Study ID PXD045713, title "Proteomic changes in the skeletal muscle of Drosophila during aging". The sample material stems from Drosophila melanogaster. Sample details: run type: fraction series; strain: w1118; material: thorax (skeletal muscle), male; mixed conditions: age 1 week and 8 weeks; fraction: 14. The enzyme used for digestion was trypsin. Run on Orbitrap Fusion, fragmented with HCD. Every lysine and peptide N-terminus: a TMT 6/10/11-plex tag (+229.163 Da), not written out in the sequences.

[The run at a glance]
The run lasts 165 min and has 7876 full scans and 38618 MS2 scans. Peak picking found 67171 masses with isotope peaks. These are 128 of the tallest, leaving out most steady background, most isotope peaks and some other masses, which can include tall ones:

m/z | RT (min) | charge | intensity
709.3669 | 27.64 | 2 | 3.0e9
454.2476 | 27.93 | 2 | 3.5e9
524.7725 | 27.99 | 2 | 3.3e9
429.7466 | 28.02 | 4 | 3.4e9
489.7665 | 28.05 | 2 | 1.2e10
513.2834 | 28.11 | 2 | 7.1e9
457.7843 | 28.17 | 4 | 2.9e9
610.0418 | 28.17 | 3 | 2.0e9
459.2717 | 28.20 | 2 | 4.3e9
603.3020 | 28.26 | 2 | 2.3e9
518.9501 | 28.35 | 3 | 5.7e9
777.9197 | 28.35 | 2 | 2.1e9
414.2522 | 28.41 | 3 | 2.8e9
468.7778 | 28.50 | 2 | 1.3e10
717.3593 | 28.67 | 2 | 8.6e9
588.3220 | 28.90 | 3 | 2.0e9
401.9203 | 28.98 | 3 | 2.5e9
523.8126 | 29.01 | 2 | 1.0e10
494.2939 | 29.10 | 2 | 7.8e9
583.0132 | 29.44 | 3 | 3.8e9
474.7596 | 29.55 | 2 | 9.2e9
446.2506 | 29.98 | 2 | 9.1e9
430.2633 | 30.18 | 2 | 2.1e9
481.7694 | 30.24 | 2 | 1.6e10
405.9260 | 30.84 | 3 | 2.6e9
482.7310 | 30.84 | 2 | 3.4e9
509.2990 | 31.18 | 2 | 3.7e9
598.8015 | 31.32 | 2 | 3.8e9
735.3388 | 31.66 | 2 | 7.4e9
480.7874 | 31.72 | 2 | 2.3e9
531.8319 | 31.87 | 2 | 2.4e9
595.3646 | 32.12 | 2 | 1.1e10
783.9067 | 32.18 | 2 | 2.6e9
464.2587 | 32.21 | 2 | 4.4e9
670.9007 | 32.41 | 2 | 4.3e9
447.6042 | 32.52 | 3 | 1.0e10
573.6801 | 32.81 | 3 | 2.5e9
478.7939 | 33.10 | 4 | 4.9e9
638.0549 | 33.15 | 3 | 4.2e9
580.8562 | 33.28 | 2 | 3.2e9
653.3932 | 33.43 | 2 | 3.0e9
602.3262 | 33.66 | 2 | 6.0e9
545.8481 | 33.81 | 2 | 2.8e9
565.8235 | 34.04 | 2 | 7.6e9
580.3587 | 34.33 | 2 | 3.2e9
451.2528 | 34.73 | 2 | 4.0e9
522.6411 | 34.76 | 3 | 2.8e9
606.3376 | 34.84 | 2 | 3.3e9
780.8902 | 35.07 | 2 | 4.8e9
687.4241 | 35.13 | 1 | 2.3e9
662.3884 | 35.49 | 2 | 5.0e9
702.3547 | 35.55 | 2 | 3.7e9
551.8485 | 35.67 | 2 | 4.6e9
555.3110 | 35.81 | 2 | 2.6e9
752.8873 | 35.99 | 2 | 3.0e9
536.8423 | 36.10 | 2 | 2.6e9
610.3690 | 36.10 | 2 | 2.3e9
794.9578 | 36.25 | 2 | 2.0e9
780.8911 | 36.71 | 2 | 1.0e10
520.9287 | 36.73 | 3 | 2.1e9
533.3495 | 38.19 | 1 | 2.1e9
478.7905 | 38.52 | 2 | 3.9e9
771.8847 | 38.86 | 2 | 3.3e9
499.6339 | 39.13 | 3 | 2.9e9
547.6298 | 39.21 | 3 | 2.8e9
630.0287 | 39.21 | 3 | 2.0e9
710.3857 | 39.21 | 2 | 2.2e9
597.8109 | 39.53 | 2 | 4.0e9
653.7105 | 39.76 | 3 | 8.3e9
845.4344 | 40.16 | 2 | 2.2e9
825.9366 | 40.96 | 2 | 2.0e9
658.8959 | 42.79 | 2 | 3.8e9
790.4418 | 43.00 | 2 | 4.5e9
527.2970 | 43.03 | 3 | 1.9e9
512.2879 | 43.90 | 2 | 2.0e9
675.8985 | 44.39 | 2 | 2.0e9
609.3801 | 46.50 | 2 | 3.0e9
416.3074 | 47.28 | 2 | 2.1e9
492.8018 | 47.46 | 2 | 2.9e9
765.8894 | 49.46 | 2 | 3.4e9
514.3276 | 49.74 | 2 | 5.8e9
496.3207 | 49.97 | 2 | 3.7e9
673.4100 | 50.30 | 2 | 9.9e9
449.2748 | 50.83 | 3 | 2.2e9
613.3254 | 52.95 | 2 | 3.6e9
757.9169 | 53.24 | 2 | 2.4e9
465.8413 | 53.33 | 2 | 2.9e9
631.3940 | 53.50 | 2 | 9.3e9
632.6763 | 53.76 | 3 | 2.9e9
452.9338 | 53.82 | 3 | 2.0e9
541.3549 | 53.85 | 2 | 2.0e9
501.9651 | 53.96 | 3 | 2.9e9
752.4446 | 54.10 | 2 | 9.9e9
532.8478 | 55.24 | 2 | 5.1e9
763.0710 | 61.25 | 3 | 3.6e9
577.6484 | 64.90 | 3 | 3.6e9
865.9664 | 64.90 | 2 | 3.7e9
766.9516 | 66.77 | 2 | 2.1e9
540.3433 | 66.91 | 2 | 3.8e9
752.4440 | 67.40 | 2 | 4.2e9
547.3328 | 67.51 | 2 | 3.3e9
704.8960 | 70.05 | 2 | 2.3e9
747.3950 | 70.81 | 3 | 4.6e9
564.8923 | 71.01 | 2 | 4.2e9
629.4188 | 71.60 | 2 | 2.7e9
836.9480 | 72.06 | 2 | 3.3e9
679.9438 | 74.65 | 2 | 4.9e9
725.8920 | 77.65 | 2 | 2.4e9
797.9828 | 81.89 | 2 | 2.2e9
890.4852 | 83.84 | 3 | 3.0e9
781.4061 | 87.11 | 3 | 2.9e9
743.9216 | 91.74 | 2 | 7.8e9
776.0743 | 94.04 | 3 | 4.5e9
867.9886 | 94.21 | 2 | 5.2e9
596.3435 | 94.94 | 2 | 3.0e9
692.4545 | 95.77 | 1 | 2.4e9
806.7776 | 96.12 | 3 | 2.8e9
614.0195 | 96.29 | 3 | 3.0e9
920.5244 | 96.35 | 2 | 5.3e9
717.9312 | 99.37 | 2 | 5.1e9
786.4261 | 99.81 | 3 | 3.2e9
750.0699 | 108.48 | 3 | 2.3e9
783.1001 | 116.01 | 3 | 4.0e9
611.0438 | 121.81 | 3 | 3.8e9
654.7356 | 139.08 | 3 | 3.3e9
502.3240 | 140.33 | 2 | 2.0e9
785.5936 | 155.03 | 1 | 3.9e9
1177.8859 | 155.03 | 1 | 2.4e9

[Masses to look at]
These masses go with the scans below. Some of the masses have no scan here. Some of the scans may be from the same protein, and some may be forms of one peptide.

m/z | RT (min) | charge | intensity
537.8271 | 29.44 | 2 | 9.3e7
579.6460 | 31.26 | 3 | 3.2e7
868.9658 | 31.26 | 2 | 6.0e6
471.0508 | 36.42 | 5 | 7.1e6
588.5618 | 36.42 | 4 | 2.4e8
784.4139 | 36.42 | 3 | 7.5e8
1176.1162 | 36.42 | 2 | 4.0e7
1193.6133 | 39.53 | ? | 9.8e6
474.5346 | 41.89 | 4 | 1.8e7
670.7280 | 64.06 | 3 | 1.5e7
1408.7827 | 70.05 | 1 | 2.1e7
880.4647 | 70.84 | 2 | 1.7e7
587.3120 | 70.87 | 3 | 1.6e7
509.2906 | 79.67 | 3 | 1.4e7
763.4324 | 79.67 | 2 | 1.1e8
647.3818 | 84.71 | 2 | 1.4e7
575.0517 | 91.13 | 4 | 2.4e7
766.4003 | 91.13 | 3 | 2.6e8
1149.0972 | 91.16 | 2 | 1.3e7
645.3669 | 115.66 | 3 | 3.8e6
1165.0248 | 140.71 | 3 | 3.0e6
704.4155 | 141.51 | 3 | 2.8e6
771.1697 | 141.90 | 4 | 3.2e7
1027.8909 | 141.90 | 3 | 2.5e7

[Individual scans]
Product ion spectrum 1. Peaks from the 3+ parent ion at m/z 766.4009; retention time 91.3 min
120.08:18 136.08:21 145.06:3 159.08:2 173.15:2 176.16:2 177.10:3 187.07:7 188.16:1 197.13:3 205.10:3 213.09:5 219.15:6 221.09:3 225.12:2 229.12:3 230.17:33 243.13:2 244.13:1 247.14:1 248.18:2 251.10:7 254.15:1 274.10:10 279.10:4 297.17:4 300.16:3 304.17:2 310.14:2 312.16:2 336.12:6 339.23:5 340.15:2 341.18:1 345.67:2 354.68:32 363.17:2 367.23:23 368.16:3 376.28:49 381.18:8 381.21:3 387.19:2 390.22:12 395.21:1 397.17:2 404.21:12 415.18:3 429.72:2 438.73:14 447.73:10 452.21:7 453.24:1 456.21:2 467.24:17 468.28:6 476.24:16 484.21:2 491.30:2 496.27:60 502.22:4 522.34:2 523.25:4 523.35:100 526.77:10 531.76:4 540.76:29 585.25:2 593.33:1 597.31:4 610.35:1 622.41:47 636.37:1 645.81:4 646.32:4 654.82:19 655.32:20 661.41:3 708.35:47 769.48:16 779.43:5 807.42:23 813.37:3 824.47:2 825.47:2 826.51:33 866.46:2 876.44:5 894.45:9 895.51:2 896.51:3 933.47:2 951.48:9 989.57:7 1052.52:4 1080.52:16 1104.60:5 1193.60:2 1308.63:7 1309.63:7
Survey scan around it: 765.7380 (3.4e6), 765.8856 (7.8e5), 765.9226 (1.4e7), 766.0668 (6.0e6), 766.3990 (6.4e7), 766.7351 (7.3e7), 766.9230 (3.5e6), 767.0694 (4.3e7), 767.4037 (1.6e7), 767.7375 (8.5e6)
Assignments:
ion	m/z
y1	376.28
y2	523.35
y3	622.41
y4	769.48
y5	826.51
y6	989.57
y7	1104.60
b1	367.23
b2	496.27
b3	593.33
b3++	297.17
b4	708.35
b4++	354.68
b5	807.42
b5++	404.21
b6	894.45
b6++	447.73
b7	951.48
b7++	476.24
b8	1080.52
b8++	540.76
b9	1193.60
b9++	597.31
b10	1308.63
b10++	654.82
b4-H2O++	345.67
b5-H2O++	395.21
b6-H2O	876.44
b6-H2O++	438.73
b7-H2O	933.47
b7-H2O++	467.24
b8-H2O++	531.76
b10-H2O++	645.81
a1	339.23
a2	468.28
a5	779.43
a6	866.46
a8	1052.52
internal SG	145.06
internal GE-CO	159.08
internal GF-CO	177.10
internal GE	187.07
internal GF	205.10
internal PD	213.09
internal FV-CO	219.15
internal YG	221.09
internal EL-H2O	225.12
internal LD	229.12
internal EL	243.13
internal VSG	244.13
internal FV	247.14
internal DY-CO	251.10
internal SGE	274.10
internal DY	279.10
internal GEL	300.16
internal GFV	304.17
internal PDV	312.16
internal DYG	336.12
internal YGF	368.16
internal SGEL	387.19
internal GELD	415.18
internal PDVSG	456.21
internal PDVSGE	585.25
imm(F)	120.08
imm(Y)	136.08
intact tag	230.17
b10-H2O++ iso1	646.32
b10++ iso1	655.32
b10 iso1	1309.63
Call: HEPDVSGELDYGFVFK
Certainty: 99%
Lower-ranked matches: none in contention

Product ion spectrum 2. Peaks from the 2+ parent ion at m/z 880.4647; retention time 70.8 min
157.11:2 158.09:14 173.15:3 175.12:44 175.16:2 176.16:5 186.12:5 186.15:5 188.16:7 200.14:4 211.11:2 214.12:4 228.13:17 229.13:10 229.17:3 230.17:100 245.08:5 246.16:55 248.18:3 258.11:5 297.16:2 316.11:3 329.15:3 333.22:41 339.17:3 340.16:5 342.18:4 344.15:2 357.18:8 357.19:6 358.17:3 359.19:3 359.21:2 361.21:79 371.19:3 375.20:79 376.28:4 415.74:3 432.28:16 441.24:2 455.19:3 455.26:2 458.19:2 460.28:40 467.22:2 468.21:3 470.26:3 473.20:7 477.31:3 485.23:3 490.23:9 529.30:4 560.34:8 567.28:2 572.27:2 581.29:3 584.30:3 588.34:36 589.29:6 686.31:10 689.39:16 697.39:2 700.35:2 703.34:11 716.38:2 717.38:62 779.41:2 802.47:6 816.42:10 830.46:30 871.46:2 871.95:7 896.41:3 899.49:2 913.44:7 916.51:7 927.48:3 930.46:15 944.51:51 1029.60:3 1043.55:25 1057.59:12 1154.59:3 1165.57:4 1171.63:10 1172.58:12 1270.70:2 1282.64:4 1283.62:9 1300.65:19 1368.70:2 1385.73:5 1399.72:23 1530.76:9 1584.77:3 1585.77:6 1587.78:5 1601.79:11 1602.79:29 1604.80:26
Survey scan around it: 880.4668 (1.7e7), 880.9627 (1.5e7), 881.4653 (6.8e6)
Assignments:
ion	m/z
y1	175.12
y2	246.16
y3	375.20
y4	490.23
y5	589.29
y6	703.34
y7	816.42
y8	930.46
y9	1043.55
y10	1172.58
y11	1300.65
y12	1399.72
b1	361.21
b2	460.28
b3	588.34
b4	717.38
b5	830.46
b6	944.51
b7	1057.59
b8	1171.63
b9	1270.70
b10	1385.73
y1-H2O	157.11
y1-NH3	158.09
y2-NH3	229.13
y3-H2O	357.19
y3-NH3	358.17
y4-NH3	473.20
y5-NH3	572.27
y6-NH3	686.31
y8-NH3	913.44
y11-H2O	1282.64
y11-NH3	1283.62
b6-NH3	927.48
b10-NH3	1368.70
a1	333.22
a2	432.28
a3	560.34
a4	689.39
a5	802.47
a6	916.51
a7	1029.60
parent-H2O++	871.46
parent-NH3++	871.95
internal NV-CO	186.12
internal VQ-CO	200.14
internal NV	214.12
internal VQ	228.13
internal DE	245.08
internal QE	258.11
internal DEA	316.11
internal NVD	329.15
internal VQE-H2O	339.17
internal NIN	342.18
internal VDE	344.15
internal VQE	357.18
internal QEL	371.19
internal NINV	441.24
internal LNIN	455.26
internal NVDE	458.19
internal VQEL	470.26
internal QELN	485.23
intact tag	230.17
Call: MVQELNINVDEAR
Certainty: 99%
Lower-ranked matches: none in contention

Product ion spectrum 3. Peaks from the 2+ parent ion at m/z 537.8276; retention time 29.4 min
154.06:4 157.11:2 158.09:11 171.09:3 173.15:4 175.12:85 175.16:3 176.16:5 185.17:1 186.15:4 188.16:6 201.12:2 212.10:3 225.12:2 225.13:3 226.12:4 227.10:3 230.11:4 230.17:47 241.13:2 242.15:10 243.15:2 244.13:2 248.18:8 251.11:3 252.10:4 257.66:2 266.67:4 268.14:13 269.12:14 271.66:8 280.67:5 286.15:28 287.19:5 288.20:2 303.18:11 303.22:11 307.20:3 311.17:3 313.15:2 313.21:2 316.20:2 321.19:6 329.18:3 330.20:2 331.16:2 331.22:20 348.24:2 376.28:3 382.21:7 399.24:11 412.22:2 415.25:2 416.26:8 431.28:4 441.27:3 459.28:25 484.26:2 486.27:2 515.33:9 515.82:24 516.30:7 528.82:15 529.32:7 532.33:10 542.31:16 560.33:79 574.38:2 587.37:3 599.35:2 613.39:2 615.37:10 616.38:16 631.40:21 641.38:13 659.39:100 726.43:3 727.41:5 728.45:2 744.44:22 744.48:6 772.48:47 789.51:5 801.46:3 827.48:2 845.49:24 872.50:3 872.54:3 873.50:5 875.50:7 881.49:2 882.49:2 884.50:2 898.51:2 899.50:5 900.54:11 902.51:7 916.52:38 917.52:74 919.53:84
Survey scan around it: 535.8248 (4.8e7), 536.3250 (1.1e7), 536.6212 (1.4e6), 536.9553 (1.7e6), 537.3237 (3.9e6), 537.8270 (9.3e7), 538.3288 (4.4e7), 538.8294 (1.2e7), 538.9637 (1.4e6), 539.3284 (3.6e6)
Assignments:
ion	m/z
y1	175.12
y2	303.18
y3	416.26
y4	515.33
y5	616.38
y6	744.44
b1	331.22
b2	459.28
b3	560.33
b4	659.39
b5	772.48
b6	900.54
y1-H2O	157.11
y1-NH3	158.09
y2-NH3	286.15
y3-NH3	399.24
y5-NH3	599.35
y6-H2O	726.43
y6-NH3	727.41
b2-H2O	441.27
b3-H2O	542.31
b4-H2O	641.38
a1	303.22
a2	431.28
a3	532.33
a4	631.40
a5	744.48
a6	872.54
parent-H2O++	528.82
parent-NH3++	529.32
internal TV	201.12
internal QT-H2O	212.10
internal QT	230.11
internal IQ	242.15
internal QTV-H2O	311.17
internal QTV	329.18
intact tag	230.17
Call: TQTVIQR
Certainty: 99%
Lower-ranked matches: none in contention

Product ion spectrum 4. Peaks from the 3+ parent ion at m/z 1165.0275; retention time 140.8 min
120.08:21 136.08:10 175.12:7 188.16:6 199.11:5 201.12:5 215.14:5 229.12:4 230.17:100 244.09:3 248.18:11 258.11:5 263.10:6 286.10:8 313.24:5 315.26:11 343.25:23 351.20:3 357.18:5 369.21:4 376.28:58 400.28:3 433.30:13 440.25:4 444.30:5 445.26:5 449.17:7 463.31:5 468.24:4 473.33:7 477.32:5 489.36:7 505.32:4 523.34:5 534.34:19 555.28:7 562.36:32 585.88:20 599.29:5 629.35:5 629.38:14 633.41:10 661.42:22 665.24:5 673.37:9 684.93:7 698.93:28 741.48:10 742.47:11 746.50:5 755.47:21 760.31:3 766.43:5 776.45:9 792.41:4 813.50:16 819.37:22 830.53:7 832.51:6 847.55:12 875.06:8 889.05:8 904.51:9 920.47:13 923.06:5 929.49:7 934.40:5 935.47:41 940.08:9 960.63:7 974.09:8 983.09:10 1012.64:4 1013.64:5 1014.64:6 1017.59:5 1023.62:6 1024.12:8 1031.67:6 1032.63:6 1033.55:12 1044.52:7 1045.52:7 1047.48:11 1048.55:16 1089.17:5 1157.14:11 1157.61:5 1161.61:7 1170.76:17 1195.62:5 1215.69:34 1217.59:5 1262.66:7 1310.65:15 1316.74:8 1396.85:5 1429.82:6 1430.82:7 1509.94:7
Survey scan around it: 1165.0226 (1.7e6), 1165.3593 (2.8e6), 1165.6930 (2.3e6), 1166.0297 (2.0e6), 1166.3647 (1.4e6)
Assignments:
ion	m/z
y1	376.28
y2	562.36
y3	661.42
y4	776.45
y5	904.51
y6	1017.59
y8	1215.69
y9	1316.74
y10	1429.82
b1	343.25
b2	444.30
b4	629.38
b5	742.47
b6	813.50
b7	1170.76
b7++	585.88
b9	1396.85
b9++	698.93
b10	1509.94
b10++	755.47
b12++	832.51
b13++	889.05
b15++	983.09
b16++	1032.63
b17++	1089.17
b15-H2O++	974.09
b16-H2O++	1023.62
b16-NH3++	1024.12
a1	315.26
a3	473.33
internal LQD	357.18
internal PGLT	369.21
internal PTLQ	440.25
internal PTLQD	555.28
intact tag	230.17
y10 iso1	1430.82
Call: LTGQIAKPELPGLTSVLTPTLQDVWK
Certainty: 99%
Lower-ranked matches: none in contention

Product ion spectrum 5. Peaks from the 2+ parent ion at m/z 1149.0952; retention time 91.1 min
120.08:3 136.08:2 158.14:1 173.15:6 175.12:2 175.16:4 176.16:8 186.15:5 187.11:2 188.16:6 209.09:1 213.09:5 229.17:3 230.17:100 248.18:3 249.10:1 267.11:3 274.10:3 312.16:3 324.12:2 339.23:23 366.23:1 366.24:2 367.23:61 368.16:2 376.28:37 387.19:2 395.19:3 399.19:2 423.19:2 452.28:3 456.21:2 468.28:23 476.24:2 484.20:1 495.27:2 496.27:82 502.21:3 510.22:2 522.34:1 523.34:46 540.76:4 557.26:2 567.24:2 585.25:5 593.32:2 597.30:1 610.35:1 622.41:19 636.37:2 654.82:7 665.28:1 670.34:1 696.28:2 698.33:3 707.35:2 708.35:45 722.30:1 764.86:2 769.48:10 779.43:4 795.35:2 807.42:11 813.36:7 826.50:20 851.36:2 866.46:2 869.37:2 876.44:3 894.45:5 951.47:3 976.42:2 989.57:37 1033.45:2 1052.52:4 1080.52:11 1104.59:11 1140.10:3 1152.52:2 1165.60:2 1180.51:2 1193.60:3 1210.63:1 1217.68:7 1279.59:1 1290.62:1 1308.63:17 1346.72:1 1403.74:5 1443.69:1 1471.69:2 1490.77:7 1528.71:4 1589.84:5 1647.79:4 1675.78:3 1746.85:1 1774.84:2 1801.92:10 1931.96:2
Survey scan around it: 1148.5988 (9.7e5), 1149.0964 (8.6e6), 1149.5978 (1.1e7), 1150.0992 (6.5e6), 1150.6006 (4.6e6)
Same neutral mass as scan 1, at another charge and at about the same time. Recurring here: that scan's b10++, y1, y2, y3, y4, y5, y6 and y7.
Assignments:
ion	m/z
y1	376.28
y2	523.34
y3	622.41
y4	769.48
y5	826.50
y6	989.57
y7	1104.59
y8	1217.68
y9	1346.72
y10	1403.74
y11	1490.77
y12	1589.84
y14	1801.92
b1	367.23
b2	496.27
b3	593.32
b4	708.35
b5	807.42
b6	894.45
b7	951.47
b8	1080.52
b8++	540.76
b9	1193.60
b9++	597.30
b10	1308.63
b10++	654.82
b11	1471.69
b12	1528.71
b12++	764.86
b13	1675.78
b14	1774.84
b6-H2O	876.44
b10-H2O	1290.62
a1	339.23
a2	468.28
a5	779.43
a6	866.46
a8	1052.52
a9	1165.60
a11	1443.69
a13	1647.79
a14	1746.85
parent-H2O++	1140.10
internal VS	187.11
internal PD	213.09
internal SGE	274.10
internal PDV	312.16
internal YGF	368.16
internal SGEL	387.19
internal PDVS	399.19
internal PDVSG	456.21
internal PDVSGE	585.25
imm(F)	120.08
imm(Y)	136.08
intact tag	230.17
Call: HEPDVSGELDYGFVFK
Certainty: 99%
Lower-ranked matches: none in contention

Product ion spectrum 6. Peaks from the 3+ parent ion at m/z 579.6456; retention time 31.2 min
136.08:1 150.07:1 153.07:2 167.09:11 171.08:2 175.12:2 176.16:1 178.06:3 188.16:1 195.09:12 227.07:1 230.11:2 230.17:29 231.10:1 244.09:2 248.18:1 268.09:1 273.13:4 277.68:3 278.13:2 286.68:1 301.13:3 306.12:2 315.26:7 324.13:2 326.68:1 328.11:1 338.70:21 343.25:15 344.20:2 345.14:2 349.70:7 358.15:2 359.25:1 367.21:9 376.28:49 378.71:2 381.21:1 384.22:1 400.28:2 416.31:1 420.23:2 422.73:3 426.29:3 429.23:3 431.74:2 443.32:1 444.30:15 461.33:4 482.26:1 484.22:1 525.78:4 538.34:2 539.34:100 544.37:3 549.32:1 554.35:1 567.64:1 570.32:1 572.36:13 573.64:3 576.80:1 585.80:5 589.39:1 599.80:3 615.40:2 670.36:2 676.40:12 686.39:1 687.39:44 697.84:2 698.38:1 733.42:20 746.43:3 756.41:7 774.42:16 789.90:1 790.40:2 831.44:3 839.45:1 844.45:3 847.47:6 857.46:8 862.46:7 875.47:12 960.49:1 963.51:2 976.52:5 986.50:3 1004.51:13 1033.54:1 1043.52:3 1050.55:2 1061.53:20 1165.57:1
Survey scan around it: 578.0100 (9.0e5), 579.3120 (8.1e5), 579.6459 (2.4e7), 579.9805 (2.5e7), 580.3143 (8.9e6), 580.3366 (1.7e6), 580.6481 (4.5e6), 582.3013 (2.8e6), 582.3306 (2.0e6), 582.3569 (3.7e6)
Assignments:
ion	m/z
y1	376.28
y2	539.34
y3	676.40
y3++	338.70
y4	733.42
y4++	367.21
y5	862.46
y5++	431.74
y6	963.51
y6++	482.26
y7	1050.55
y7++	525.78
y8	1165.57
y10++	697.84
b1	343.25
b2	444.30
b3	572.36
b4	687.39
b5	774.42
b6	875.47
b7	1004.51
b8	1061.53
b9++	599.80
y1-NH3	359.25
y5-H2O	844.45
y5-H2O++	422.73
b2-H2O	426.29
b3-H2O	554.35
b4-NH3	670.36
b5-H2O	756.41
b6-H2O	857.46
b7-H2O	986.50
b8-H2O	1043.52
a1	315.26
a2	416.31
a3	544.37
a5	746.43
a6	847.47
a7	976.52
a8	1033.54
parent-H2O+++	573.64
internal GH-CO	167.09
internal GH	195.09
internal TQ	230.11
internal TE	231.10
internal QD	244.09
internal HY-CO	273.13
internal HY	301.13
internal EGH-H2O	306.12
internal EGH	324.13
internal TQD	345.14
internal GHY	358.15
imm(Y)	136.08
intact tag	230.17
Call: LTQDSTEGHYK
Certainty: 99%
Lower-ranked matches: none in contention

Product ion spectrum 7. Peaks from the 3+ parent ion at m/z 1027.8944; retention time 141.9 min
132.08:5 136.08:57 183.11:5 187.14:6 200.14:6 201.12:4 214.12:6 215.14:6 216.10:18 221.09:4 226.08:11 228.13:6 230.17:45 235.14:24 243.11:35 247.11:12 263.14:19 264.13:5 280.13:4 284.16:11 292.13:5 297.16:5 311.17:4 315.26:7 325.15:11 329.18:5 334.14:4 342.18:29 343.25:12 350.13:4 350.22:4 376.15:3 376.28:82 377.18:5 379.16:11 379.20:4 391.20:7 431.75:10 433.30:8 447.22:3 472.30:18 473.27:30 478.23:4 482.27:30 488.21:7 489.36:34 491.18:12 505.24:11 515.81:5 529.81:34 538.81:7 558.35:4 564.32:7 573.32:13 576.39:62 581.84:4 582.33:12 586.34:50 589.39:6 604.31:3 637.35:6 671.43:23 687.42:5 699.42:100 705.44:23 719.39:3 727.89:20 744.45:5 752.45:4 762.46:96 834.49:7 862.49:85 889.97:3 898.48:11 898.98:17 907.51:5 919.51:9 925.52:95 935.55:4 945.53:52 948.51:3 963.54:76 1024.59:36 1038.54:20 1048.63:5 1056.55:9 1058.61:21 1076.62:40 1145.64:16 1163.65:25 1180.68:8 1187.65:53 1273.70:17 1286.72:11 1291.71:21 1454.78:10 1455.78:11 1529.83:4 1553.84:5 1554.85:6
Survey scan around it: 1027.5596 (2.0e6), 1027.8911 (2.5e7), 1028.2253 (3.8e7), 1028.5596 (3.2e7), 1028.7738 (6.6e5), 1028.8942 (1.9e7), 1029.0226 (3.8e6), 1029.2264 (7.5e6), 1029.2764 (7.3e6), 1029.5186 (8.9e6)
Assignments:
ion	m/z
y1	376.28
y2	489.36
y3	576.39
y4	705.44
y5	762.46
y6	925.52
y7	1024.59
y8	1187.65
y9	1286.72
b1	343.25
b2	472.30
b3	586.34
b4	699.42
b5	862.49
b6	963.54
b7	1076.62
b8	1163.65
b9	1291.71
b10	1454.78
b11	1553.84
y4-H2O	687.42
y5-H2O	744.45
y6-H2O	907.51
b6-H2O	945.53
b7-H2O	1058.61
b8-H2O	1145.64
b9-H2O	1273.70
a1	315.26
a3	558.35
a4	671.43
a5	834.49
a6	935.55
a7	1048.63
internal LS-H2O	183.11
internal TL-CO	187.14
internal NI-CO	200.14
internal LS	201.12
internal VN	214.12
internal TL	215.14
internal SQ	216.10
internal YG	221.09
internal NI	228.13
internal YV-CO	235.14
internal NQ	243.11
internal YV	263.14
internal QY-CO	264.13
internal QY	292.13
internal LSQ-H2O	311.17
internal LSQ	329.18
internal VNQ	342.18
internal YGE	350.13
internal YVN	377.18
internal SQY	379.16
internal NIY	391.20
internal SQYV	478.23
internal QYVN	505.24
imm(Y)	136.08
intact tag	230.17
b10 iso1	1455.78
b11 iso1	1554.85
Call: IENIYTLSQYVNQVYVYGESLK
Certainty: 99%
Lower-ranked matches: none in contention

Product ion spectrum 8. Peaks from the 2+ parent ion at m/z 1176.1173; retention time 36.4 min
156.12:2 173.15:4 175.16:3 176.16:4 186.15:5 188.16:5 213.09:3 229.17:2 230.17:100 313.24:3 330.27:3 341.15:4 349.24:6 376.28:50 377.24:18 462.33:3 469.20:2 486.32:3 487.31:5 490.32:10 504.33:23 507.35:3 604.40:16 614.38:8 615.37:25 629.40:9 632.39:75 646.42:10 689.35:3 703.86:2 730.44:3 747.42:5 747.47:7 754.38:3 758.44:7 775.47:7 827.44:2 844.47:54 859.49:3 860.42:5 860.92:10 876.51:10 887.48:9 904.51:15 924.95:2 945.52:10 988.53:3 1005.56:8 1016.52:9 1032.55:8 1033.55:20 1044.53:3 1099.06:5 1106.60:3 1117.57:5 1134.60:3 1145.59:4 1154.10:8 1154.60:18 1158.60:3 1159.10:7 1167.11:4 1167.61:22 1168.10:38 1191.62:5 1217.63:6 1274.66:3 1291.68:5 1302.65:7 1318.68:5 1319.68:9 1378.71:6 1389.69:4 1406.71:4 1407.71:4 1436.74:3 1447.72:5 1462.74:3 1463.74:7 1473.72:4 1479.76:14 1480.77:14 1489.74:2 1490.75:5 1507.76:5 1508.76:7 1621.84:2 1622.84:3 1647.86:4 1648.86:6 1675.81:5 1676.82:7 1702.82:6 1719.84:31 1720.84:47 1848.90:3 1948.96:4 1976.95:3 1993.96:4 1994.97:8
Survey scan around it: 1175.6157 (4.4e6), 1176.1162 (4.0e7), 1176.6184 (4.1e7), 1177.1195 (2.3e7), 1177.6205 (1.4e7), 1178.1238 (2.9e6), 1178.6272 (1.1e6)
Assignments:
ion	m/z
y1	376.28
y2	504.33
y3	632.39
y4	747.42
y5	844.47
y6	945.52
y7	1032.55
y9	1217.63
y10	1318.68
y11	1447.72
b1	377.24
b2	490.32
b3	646.42
b4	775.47
b5	904.51
b6	1033.55
b7	1134.60
b8	1191.62
b9	1319.68
b10	1406.71
b10++	703.86
b11	1507.76
b11++	754.38
b13	1719.84
b13++	860.42
y2-H2O	486.32
y2-NH3	487.31
y3-H2O	614.38
y3-NH3	615.37
y5-NH3	827.44
b3-NH3	629.40
b4-NH3	758.44
b5-NH3	887.48
b6-NH3	1016.52
b7-NH3	1117.57
b9-NH3	1302.65
b10-NH3	1389.69
b11-H2O	1489.74
b13-NH3	1702.82
a1	349.24
a2	462.33
a4	747.47
a5	876.51
a6	1005.56
a7	1106.60
a9	1291.68
a10	1378.71
a11	1479.76
parent-H2O++	1167.11
parent-NH3++	1167.61
internal PD	213.09
internal PDQ	341.15
internal PDQQ	469.20
intact tag	230.17
b13++ iso1	860.92
parent-NH3++ iso1	1168.10
b10 iso1	1407.71
a11 iso1	1480.77
b11 iso1	1508.76
b13 iso1	1720.84
Call: FLREEETGQSTPDQQK
Certainty: 99%
Lower-ranked matches: none in contention

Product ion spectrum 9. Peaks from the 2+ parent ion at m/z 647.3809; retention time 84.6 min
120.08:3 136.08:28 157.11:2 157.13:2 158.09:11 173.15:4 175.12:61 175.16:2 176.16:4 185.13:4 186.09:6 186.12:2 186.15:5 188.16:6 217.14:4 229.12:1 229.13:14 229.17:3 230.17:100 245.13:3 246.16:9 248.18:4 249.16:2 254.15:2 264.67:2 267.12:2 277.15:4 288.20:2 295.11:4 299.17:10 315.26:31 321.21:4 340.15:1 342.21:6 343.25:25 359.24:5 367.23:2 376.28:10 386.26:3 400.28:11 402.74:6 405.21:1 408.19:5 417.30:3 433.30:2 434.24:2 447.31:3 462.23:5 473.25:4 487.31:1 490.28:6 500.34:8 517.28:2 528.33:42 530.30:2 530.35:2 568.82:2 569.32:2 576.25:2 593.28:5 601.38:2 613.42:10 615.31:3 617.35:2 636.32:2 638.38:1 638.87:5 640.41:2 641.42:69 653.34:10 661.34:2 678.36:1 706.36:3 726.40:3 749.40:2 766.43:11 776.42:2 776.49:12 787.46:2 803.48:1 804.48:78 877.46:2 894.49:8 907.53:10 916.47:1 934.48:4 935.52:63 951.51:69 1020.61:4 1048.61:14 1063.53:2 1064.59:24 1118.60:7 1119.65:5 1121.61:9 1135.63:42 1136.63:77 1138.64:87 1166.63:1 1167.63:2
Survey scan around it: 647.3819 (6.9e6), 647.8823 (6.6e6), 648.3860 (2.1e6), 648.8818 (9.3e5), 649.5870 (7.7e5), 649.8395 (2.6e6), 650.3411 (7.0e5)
Assignments:
ion	m/z
y1	175.12
y2	246.16
y3	359.24
y4	490.28
y5	653.34
y6	766.43
y7	894.49
y8	951.51
b1	343.25
b2	400.28
b3	528.33
b4	641.42
b5	804.48
b6	935.52
b7	1048.61
b8	1119.65
y1-H2O	157.11
y1-NH3	158.09
y2-NH3	229.13
y3-NH3	342.21
y4-NH3	473.25
y5-NH3	636.32
y6-NH3	749.40
y7-NH3	877.46
y8-NH3	934.48
b5-NH3	787.46
a1	315.26
a3	500.34
a4	613.42
a5	776.49
a6	907.53
a7	1020.61
parent-H2O++	638.38
parent-NH3++	638.87
internal IA-CO	157.13
internal IA	185.13
internal GQ	186.09
internal MI-CO	217.14
internal MI	245.13
internal LY-CO	249.16
internal YM-CO	267.12
internal LY	277.15
internal YM	295.11
internal GQL	299.17
internal QLY	405.21
internal LYM	408.19
internal GQLY	462.23
imm(Y)	136.08
intact tag	230.17
Call: IGQLYMIAR
Certainty: 99%
Lower-ranked matches: none in contention

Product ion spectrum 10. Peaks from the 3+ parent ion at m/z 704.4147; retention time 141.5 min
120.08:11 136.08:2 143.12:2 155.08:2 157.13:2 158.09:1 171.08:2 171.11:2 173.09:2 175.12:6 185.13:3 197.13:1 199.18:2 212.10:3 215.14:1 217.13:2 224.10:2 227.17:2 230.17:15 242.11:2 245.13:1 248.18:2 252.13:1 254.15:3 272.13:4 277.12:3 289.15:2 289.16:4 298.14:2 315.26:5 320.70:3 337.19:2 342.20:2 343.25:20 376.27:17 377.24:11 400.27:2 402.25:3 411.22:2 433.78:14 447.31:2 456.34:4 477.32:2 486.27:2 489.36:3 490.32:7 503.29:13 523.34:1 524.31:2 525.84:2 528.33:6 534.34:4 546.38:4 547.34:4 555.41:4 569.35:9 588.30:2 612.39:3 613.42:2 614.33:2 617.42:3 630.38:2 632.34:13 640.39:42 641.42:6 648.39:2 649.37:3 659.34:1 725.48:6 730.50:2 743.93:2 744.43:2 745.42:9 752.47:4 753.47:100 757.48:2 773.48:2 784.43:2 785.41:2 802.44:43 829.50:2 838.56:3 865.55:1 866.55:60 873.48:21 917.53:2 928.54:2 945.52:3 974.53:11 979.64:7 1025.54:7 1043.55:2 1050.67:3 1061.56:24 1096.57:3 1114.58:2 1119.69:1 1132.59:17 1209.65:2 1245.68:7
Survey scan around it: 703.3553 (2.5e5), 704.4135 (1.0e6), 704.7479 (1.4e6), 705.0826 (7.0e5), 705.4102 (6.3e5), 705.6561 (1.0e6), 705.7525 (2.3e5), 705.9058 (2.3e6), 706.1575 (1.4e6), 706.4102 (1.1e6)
Assignments:
ion	m/z
y1	175.12
y2	289.16
y3	402.25
y4	503.29
y5	632.34
y6	745.42
y7	802.44
y8	873.48
y9	974.53
y10	1061.56
y11	1132.59
y12	1245.68
b1	343.25
b3	569.35
b4	640.39
b5	753.47
b6	866.55
b7	979.64
b8	1050.67
y1-NH3	158.09
y2-NH3	272.13
y4-NH3	486.27
y5-H2O	614.33
y7-H2O	784.43
y7-NH3	785.41
y10-H2O	1043.55
y11-H2O	1114.58
b9-H2O	1119.69
a1	315.26
a4	612.39
a5	725.48
a6	838.56
internal GI-CO	143.12
internal TA-H2O	155.08
internal AL-CO	157.13
internal GI	171.11
internal TA	173.09
internal AL	185.13
internal TL-H2O	197.13
internal LI-CO	199.18
internal TL	215.14
internal LI	227.17
internal PEA	298.14
internal PEAL	411.22
internal PEALI	524.31
intact tag	230.17
Call: IPEALIIASTAGIETLNR
Certainty: 99%
Lower-ranked matches: none in contention

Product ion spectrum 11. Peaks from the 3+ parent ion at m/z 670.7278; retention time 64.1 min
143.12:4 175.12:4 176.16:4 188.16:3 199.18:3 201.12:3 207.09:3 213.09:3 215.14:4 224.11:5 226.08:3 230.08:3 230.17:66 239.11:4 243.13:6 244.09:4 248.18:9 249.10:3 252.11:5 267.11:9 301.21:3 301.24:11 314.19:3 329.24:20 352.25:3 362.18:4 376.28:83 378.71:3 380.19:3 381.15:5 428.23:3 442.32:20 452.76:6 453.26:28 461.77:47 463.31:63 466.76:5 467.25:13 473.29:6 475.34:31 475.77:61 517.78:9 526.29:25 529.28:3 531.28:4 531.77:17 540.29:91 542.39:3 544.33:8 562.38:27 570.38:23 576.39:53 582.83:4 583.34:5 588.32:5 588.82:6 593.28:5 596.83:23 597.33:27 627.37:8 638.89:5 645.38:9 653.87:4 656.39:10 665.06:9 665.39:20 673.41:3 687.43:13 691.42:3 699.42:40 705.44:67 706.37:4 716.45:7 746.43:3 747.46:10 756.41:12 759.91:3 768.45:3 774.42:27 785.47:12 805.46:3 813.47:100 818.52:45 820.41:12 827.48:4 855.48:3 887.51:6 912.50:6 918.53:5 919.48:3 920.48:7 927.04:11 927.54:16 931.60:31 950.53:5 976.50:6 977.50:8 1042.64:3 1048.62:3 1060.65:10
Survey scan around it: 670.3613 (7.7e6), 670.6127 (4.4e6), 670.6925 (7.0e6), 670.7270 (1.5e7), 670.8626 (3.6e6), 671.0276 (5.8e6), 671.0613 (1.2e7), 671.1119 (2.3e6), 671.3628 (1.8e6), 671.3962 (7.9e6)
Assignments:
ion	m/z
y1	376.28
y2	475.34
y3	576.39
y4	705.44
y5	818.52
y6	931.60
y7	1060.65
b1	329.24
b2	442.32
b3	570.38
b4	699.42
b5	813.47
b6	950.53
b6++	475.77
b7++	540.29
b8++	596.83
y4-H2O	687.43
y7-H2O	1042.64
b6-H2O++	466.76
b6-NH3++	467.25
b7-H2O++	531.28
b7-NH3++	531.77
b8-NH3++	588.32
a1	301.24
a3	542.39
a5	785.47
internal TV	201.12
internal EL-CO	215.14
internal NH-CO	224.11
internal EN-H2O	226.08
internal HE-CO	239.11
internal EL	243.13
internal EN	244.09
internal HE-H2O	249.10
internal NH	252.11
internal HE	267.11
internal HEL-H2O	362.18
internal HEL	380.19
internal ENH	381.15
intact tag	230.17
b8-NH3++ iso1	588.82
b8++ iso1	597.33
Call: VLQENHELIETVK
Certainty: 99%
Lower-ranked matches: none in contention

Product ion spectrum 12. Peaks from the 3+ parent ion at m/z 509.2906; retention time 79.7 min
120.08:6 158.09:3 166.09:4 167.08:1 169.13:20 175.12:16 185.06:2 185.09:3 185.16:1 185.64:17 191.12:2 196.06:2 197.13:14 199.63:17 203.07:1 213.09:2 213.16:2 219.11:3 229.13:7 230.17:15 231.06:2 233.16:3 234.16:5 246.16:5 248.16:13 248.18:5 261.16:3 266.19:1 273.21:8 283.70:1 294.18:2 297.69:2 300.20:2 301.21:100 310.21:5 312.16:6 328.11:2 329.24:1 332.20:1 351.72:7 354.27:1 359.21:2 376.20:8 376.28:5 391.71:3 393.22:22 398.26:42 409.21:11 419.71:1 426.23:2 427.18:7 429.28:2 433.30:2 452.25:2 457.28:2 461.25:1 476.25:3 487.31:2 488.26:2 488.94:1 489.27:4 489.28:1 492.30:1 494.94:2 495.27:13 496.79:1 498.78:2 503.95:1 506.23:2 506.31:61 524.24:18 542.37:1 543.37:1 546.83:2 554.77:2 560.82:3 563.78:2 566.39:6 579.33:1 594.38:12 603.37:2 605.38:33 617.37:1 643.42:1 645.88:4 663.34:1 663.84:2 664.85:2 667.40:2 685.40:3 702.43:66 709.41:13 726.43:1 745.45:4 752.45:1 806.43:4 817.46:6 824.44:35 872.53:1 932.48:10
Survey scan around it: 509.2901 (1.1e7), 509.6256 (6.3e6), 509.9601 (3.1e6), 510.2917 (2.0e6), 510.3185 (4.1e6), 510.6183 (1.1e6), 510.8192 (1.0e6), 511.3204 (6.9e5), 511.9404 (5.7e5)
Assignments:
ion	m/z
y1	175.12
y2	246.16
y3	393.22
y4	506.31
y5	605.38
y6	702.43
y6++	351.72
y7	817.46
y8	932.48
b1	301.21
b2	398.26
b4	594.38
b5	709.41
b6	824.44
y1-NH3	158.09
y2-NH3	229.13
y3-NH3	376.20
y4-NH3	489.28
y6-NH3	685.40
b6-H2O	806.43
a1	273.21
a4	566.39
internal PV-CO	169.13
internal DP-CO	185.09
internal VI-CO	185.16
internal FA-CO	191.12
internal PV	197.13
internal DD-CO	203.07
internal DP	213.09
internal VI	213.16
internal FA	219.11
internal DD	231.06
internal IF-CO	233.16
internal IF	261.16
internal PPV	294.18
internal PVI	310.21
internal PVD	312.16
internal DDP	328.11
internal IFA	332.20
internal PPVD	409.21
internal PVDD	427.18
internal PVIF	457.28
internal PPVDD	524.24
imm(F)	120.08
intact tag	230.17
Call: APPVDDPVIFAR
Certainty: 99%
Lower-ranked matches: none in contention

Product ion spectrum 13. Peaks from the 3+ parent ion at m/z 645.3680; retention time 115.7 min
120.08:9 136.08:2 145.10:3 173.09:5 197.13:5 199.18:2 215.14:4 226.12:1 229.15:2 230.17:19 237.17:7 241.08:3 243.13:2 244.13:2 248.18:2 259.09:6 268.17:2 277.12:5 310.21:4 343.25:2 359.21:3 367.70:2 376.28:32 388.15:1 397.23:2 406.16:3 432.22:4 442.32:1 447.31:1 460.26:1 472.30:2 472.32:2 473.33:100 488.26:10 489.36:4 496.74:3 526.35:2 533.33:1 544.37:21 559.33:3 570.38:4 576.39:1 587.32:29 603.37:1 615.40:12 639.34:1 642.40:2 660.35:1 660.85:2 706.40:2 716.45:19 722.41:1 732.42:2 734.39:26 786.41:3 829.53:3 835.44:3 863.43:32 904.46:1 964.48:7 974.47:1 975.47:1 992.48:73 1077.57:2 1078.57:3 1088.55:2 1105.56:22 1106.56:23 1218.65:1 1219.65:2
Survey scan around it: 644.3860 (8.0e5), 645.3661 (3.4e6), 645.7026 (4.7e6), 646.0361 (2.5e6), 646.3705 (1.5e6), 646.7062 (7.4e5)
Assignments:
ion	m/z
y1	376.28
y2	473.33
y2++	237.17
y3	544.37
y4	615.40
y5	716.45
y6	829.53
b1	359.21
b2	488.26
b3	587.32
b4	734.39
b5	863.43
b6	992.48
b7	1105.56
b8	1218.65
y3-H2O	526.35
b6-H2O	974.47
a2	460.26
a3	559.33
a4	706.40
a5	835.44
a6	964.48
a7	1077.57
internal TA-CO	145.10
internal TA	173.09
internal IT-H2O	197.13
internal IT	215.14
internal TAA-H2O	226.12
internal EE-H2O	241.08
internal EL	243.13
internal TAA	244.13
internal EE	259.09
internal FE	277.12
internal FEE-H2O	388.15
internal FEE	406.16
imm(F)	120.08
intact tag	230.17
b6-H2O iso1	975.47
a7 iso1	1078.57
b7 iso1	1106.56
b8 iso1	1219.65
Call: EEVFEELITAAPK
Certainty: 99%
Lower-ranked matches: none in contention

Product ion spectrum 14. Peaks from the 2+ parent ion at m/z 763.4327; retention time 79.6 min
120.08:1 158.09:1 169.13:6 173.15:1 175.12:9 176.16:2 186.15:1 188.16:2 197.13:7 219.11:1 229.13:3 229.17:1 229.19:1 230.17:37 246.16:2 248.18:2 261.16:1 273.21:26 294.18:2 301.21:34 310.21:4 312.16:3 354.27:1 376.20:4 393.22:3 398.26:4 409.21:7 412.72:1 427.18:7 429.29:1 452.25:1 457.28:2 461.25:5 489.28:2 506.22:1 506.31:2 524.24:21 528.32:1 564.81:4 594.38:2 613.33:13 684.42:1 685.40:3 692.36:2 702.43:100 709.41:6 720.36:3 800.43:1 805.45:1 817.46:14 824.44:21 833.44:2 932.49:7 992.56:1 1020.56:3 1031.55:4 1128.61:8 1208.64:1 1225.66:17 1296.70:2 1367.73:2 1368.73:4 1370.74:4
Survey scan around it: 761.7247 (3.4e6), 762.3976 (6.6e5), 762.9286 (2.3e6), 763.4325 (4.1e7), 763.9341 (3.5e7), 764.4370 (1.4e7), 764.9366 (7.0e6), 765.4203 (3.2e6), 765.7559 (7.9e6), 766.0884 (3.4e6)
The same neutral mass as scan 12, in a different charge state and at about the same time. The peaks in common include that scan's b6, y1, y2, y3, y4, y6, y7 and y8.
Assignments:
ion	m/z
y1	175.12
y2	246.16
y3	393.22
y4	506.31
y6	702.43
y7	817.46
y8	932.49
y9	1031.55
y10	1128.61
y10++	564.81
y11	1225.66
y11++	613.33
b1	301.21
b2	398.26
b4	594.38
b5	709.41
b6	824.44
b8	1020.56
y1-NH3	158.09
y2-NH3	229.13
y3-NH3	376.20
y4-NH3	489.28
y6-NH3	685.40
y7-NH3	800.43
y11-NH3	1208.64
a1	273.21
a8	992.56
internal PV-CO	169.13
internal PV	197.13
internal FA	219.11
internal IF	261.16
internal PPV	294.18
internal PVI	310.21
internal PVD	312.16
internal PPVD	409.21
internal PVDD	427.18
internal PVIF	457.28
internal PPVDD	524.24
internal PVIFA	528.32
imm(F)	120.08
intact tag	230.17
Call: APPVDDPVIFAR
Certainty: 99%
Lower-ranked matches: none in contention

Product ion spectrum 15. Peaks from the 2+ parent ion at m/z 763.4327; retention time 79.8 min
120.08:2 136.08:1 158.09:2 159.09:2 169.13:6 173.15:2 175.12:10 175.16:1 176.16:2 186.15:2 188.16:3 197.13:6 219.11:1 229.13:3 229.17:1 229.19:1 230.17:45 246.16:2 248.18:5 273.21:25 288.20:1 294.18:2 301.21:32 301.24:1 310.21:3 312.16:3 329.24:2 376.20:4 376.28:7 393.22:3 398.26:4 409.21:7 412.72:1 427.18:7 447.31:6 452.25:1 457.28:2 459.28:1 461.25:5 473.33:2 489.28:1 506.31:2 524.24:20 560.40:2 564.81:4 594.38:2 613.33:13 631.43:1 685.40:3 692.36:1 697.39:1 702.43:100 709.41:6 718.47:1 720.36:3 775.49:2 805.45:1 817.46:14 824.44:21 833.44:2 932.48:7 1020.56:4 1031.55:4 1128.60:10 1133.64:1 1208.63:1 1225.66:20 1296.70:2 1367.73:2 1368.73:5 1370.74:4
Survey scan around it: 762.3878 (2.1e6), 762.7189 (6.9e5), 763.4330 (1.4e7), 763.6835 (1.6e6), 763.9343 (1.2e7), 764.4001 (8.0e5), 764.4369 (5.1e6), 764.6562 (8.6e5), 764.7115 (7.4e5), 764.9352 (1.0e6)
The same precursor as scan 14 and at about the same time. Shared peaks include that scan's y6, y7, y8, y9, y10, y10++, y11 and y11++.
Assignments:
ion	m/z
y1	175.12
y2	246.16
y3	393.22
y4	506.31
y6	702.43
y7	817.46
y8	932.48
y9	1031.55
y10	1128.60
y10++	564.81
y11	1225.66
y11++	613.33
b1	301.21
b2	398.26
b4	594.38
b5	709.41
b6	824.44
b8	1020.56
b9	1133.64
y1-NH3	158.09
y2-NH3	229.13
y3-NH3	376.20
y4-NH3	489.28
y6-NH3	685.40
y11-NH3	1208.63
a1	273.21
internal PV-CO	169.13
internal PV	197.13
internal FA	219.11
internal PPV	294.18
internal PVI	310.21
internal PVD	312.16
internal PPVD	409.21
internal PVDD	427.18
internal PVIF	457.28
internal PPVDD	524.24
imm(F)	120.08
intact tag	230.17
Call: APPVDDPVIFAR
Certainty: 99%
Lower-ranked matches: none in contention

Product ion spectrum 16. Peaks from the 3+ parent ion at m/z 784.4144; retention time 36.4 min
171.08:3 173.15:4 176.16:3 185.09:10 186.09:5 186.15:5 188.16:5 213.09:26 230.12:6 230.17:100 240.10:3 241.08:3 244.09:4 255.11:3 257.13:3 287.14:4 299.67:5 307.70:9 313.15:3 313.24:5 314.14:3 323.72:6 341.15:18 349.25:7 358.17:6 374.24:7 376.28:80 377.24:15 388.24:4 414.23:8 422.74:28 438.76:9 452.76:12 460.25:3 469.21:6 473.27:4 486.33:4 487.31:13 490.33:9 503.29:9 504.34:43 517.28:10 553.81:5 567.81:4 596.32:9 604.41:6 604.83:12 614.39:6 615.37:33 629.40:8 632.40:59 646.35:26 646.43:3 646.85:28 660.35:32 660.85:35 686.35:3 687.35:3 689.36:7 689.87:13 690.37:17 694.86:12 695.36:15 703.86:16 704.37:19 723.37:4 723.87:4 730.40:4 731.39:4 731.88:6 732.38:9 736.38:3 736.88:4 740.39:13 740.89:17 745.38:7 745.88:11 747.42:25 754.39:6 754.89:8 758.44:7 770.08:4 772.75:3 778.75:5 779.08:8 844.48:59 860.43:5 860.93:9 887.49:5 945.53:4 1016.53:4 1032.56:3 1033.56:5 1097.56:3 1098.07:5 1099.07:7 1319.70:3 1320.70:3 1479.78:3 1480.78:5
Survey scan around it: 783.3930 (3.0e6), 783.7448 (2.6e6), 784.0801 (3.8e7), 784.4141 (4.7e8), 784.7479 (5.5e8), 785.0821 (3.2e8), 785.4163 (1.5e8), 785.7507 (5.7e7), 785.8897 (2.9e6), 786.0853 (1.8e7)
Same neutral mass as scan 8, at another charge and at about the same time. Shared peaks include scan 8's b13++, y1, y2, y3, y4, y5, y6 and y7.
Assignments:
ion	m/z
y1	376.28
y2	504.34
y3	632.40
y4	747.42
y5	844.48
y5++	422.74
y6	945.53
y6++	473.27
y7	1032.56
b1	377.24
b2	490.33
b3	646.43
b3++	323.72
b4++	388.24
b5++	452.76
b6	1033.56
b6++	517.28
b7++	567.81
b8++	596.32
b9	1319.70
b9++	660.35
b10++	703.86
b11++	754.39
b13++	860.43
y2-H2O	486.33
y2-NH3	487.31
y3-H2O	614.39
y3-NH3	615.37
y4-NH3	730.40
y5-NH3++	414.23
b3-NH3	629.40
b4-NH3	758.44
b5-NH3	887.49
b6-NH3	1016.53
b10-H2O++	694.86
b11-H2O++	745.38
a1	349.25
parent-NH3+++	778.75
internal PD-CO	185.09
internal GQ	186.09
internal PD	213.09
internal DQ	244.09
internal QQ	257.13
internal TGQ	287.14
internal TPD	314.14
internal PDQ	341.15
internal PDQQ	469.21
intact tag	230.17
b9++ iso1	660.85
b10-H2O++ iso1	695.36
b10++ iso1	704.37
b11-H2O++ iso1	745.88
b11++ iso1	754.89
parent-NH3+++ iso1	779.08
b13++ iso1	860.93
b9 iso1	1320.70
Call: FLREEETGQSTPDQQK
Certainty: 99%
Lower-ranked matches: none in contention

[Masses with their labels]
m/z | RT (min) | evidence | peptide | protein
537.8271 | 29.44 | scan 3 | TQTVIQR | Mbs
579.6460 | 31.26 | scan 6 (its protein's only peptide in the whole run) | LTQDSTEGHYK | P58IPK (rests on one peptide)
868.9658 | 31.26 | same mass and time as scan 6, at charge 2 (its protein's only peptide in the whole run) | LTQDSTEGHYK | P58IPK (rests on one peptide)
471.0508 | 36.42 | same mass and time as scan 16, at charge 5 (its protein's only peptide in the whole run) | FLREEETGQSTPDQQK | Zasp52 (rests on one peptide)
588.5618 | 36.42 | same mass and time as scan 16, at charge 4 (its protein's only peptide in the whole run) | FLREEETGQSTPDQQK | Zasp52 (rests on one peptide)
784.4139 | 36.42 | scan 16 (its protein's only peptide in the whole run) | FLREEETGQSTPDQQK | Zasp52 (rests on one peptide)
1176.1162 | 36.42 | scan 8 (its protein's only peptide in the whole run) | FLREEETGQSTPDQQK | Zasp52 (rests on one peptide)
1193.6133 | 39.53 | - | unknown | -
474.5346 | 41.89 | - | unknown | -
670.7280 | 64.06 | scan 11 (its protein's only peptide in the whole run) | VLQENHELIETVK | MED30 (rests on one peptide)
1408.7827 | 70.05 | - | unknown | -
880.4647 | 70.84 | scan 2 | MVQELNINVDEAR | Mbs
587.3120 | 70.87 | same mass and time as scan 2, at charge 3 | MVQELNINVDEAR | Mbs
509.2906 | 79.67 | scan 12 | APPVDDPVIFAR | GH04232p (Q9VPZ5)
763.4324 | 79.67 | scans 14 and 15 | APPVDDPVIFAR | GH04232p (Q9VPZ5)
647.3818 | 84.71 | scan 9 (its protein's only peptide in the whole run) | IGQLYMIAR | rdgBbeta (rests on one peptide)
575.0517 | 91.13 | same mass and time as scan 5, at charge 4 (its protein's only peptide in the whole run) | HEPDVSGELDYGFVFK | Gip (rests on one peptide)
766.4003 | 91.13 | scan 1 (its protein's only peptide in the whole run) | HEPDVSGELDYGFVFK | Gip (rests on one peptide)
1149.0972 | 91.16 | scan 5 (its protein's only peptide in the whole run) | HEPDVSGELDYGFVFK | Gip (rests on one peptide)
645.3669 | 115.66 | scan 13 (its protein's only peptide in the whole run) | EEVFEELITAAPK | RE45108p (Q9VRJ7) (rests on one peptide)
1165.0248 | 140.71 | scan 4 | LTGQIAKPELPGLTSVLTPTLQDVWK | GH04232p (Q9VPZ5)
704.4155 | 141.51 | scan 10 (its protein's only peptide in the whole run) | IPEALIIASTAGIETLNR | Sec31 (rests on one peptide)
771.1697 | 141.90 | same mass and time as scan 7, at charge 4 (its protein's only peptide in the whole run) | IENIYTLSQYVNQVYVYGESLK | ACSL1 (rests on one peptide)
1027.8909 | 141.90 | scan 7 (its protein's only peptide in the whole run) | IENIYTLSQYVNQVYVYGESLK | ACSL1 (rests on one peptide)

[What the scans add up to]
- Scans 2 and 3: 2 peptides of Protein phosphatase 1 regulatory subunit 12B (Mbs, M9NEB2). These scans cover residues 167-179 and 1094-1100 of its 1273 residues.
- Scans 4, 12, 14 and 15: 2 peptides of GH04232p (CT16527, Q9VPZ5). These scans cover residues 44-55 and 417-442 of its 665 residues.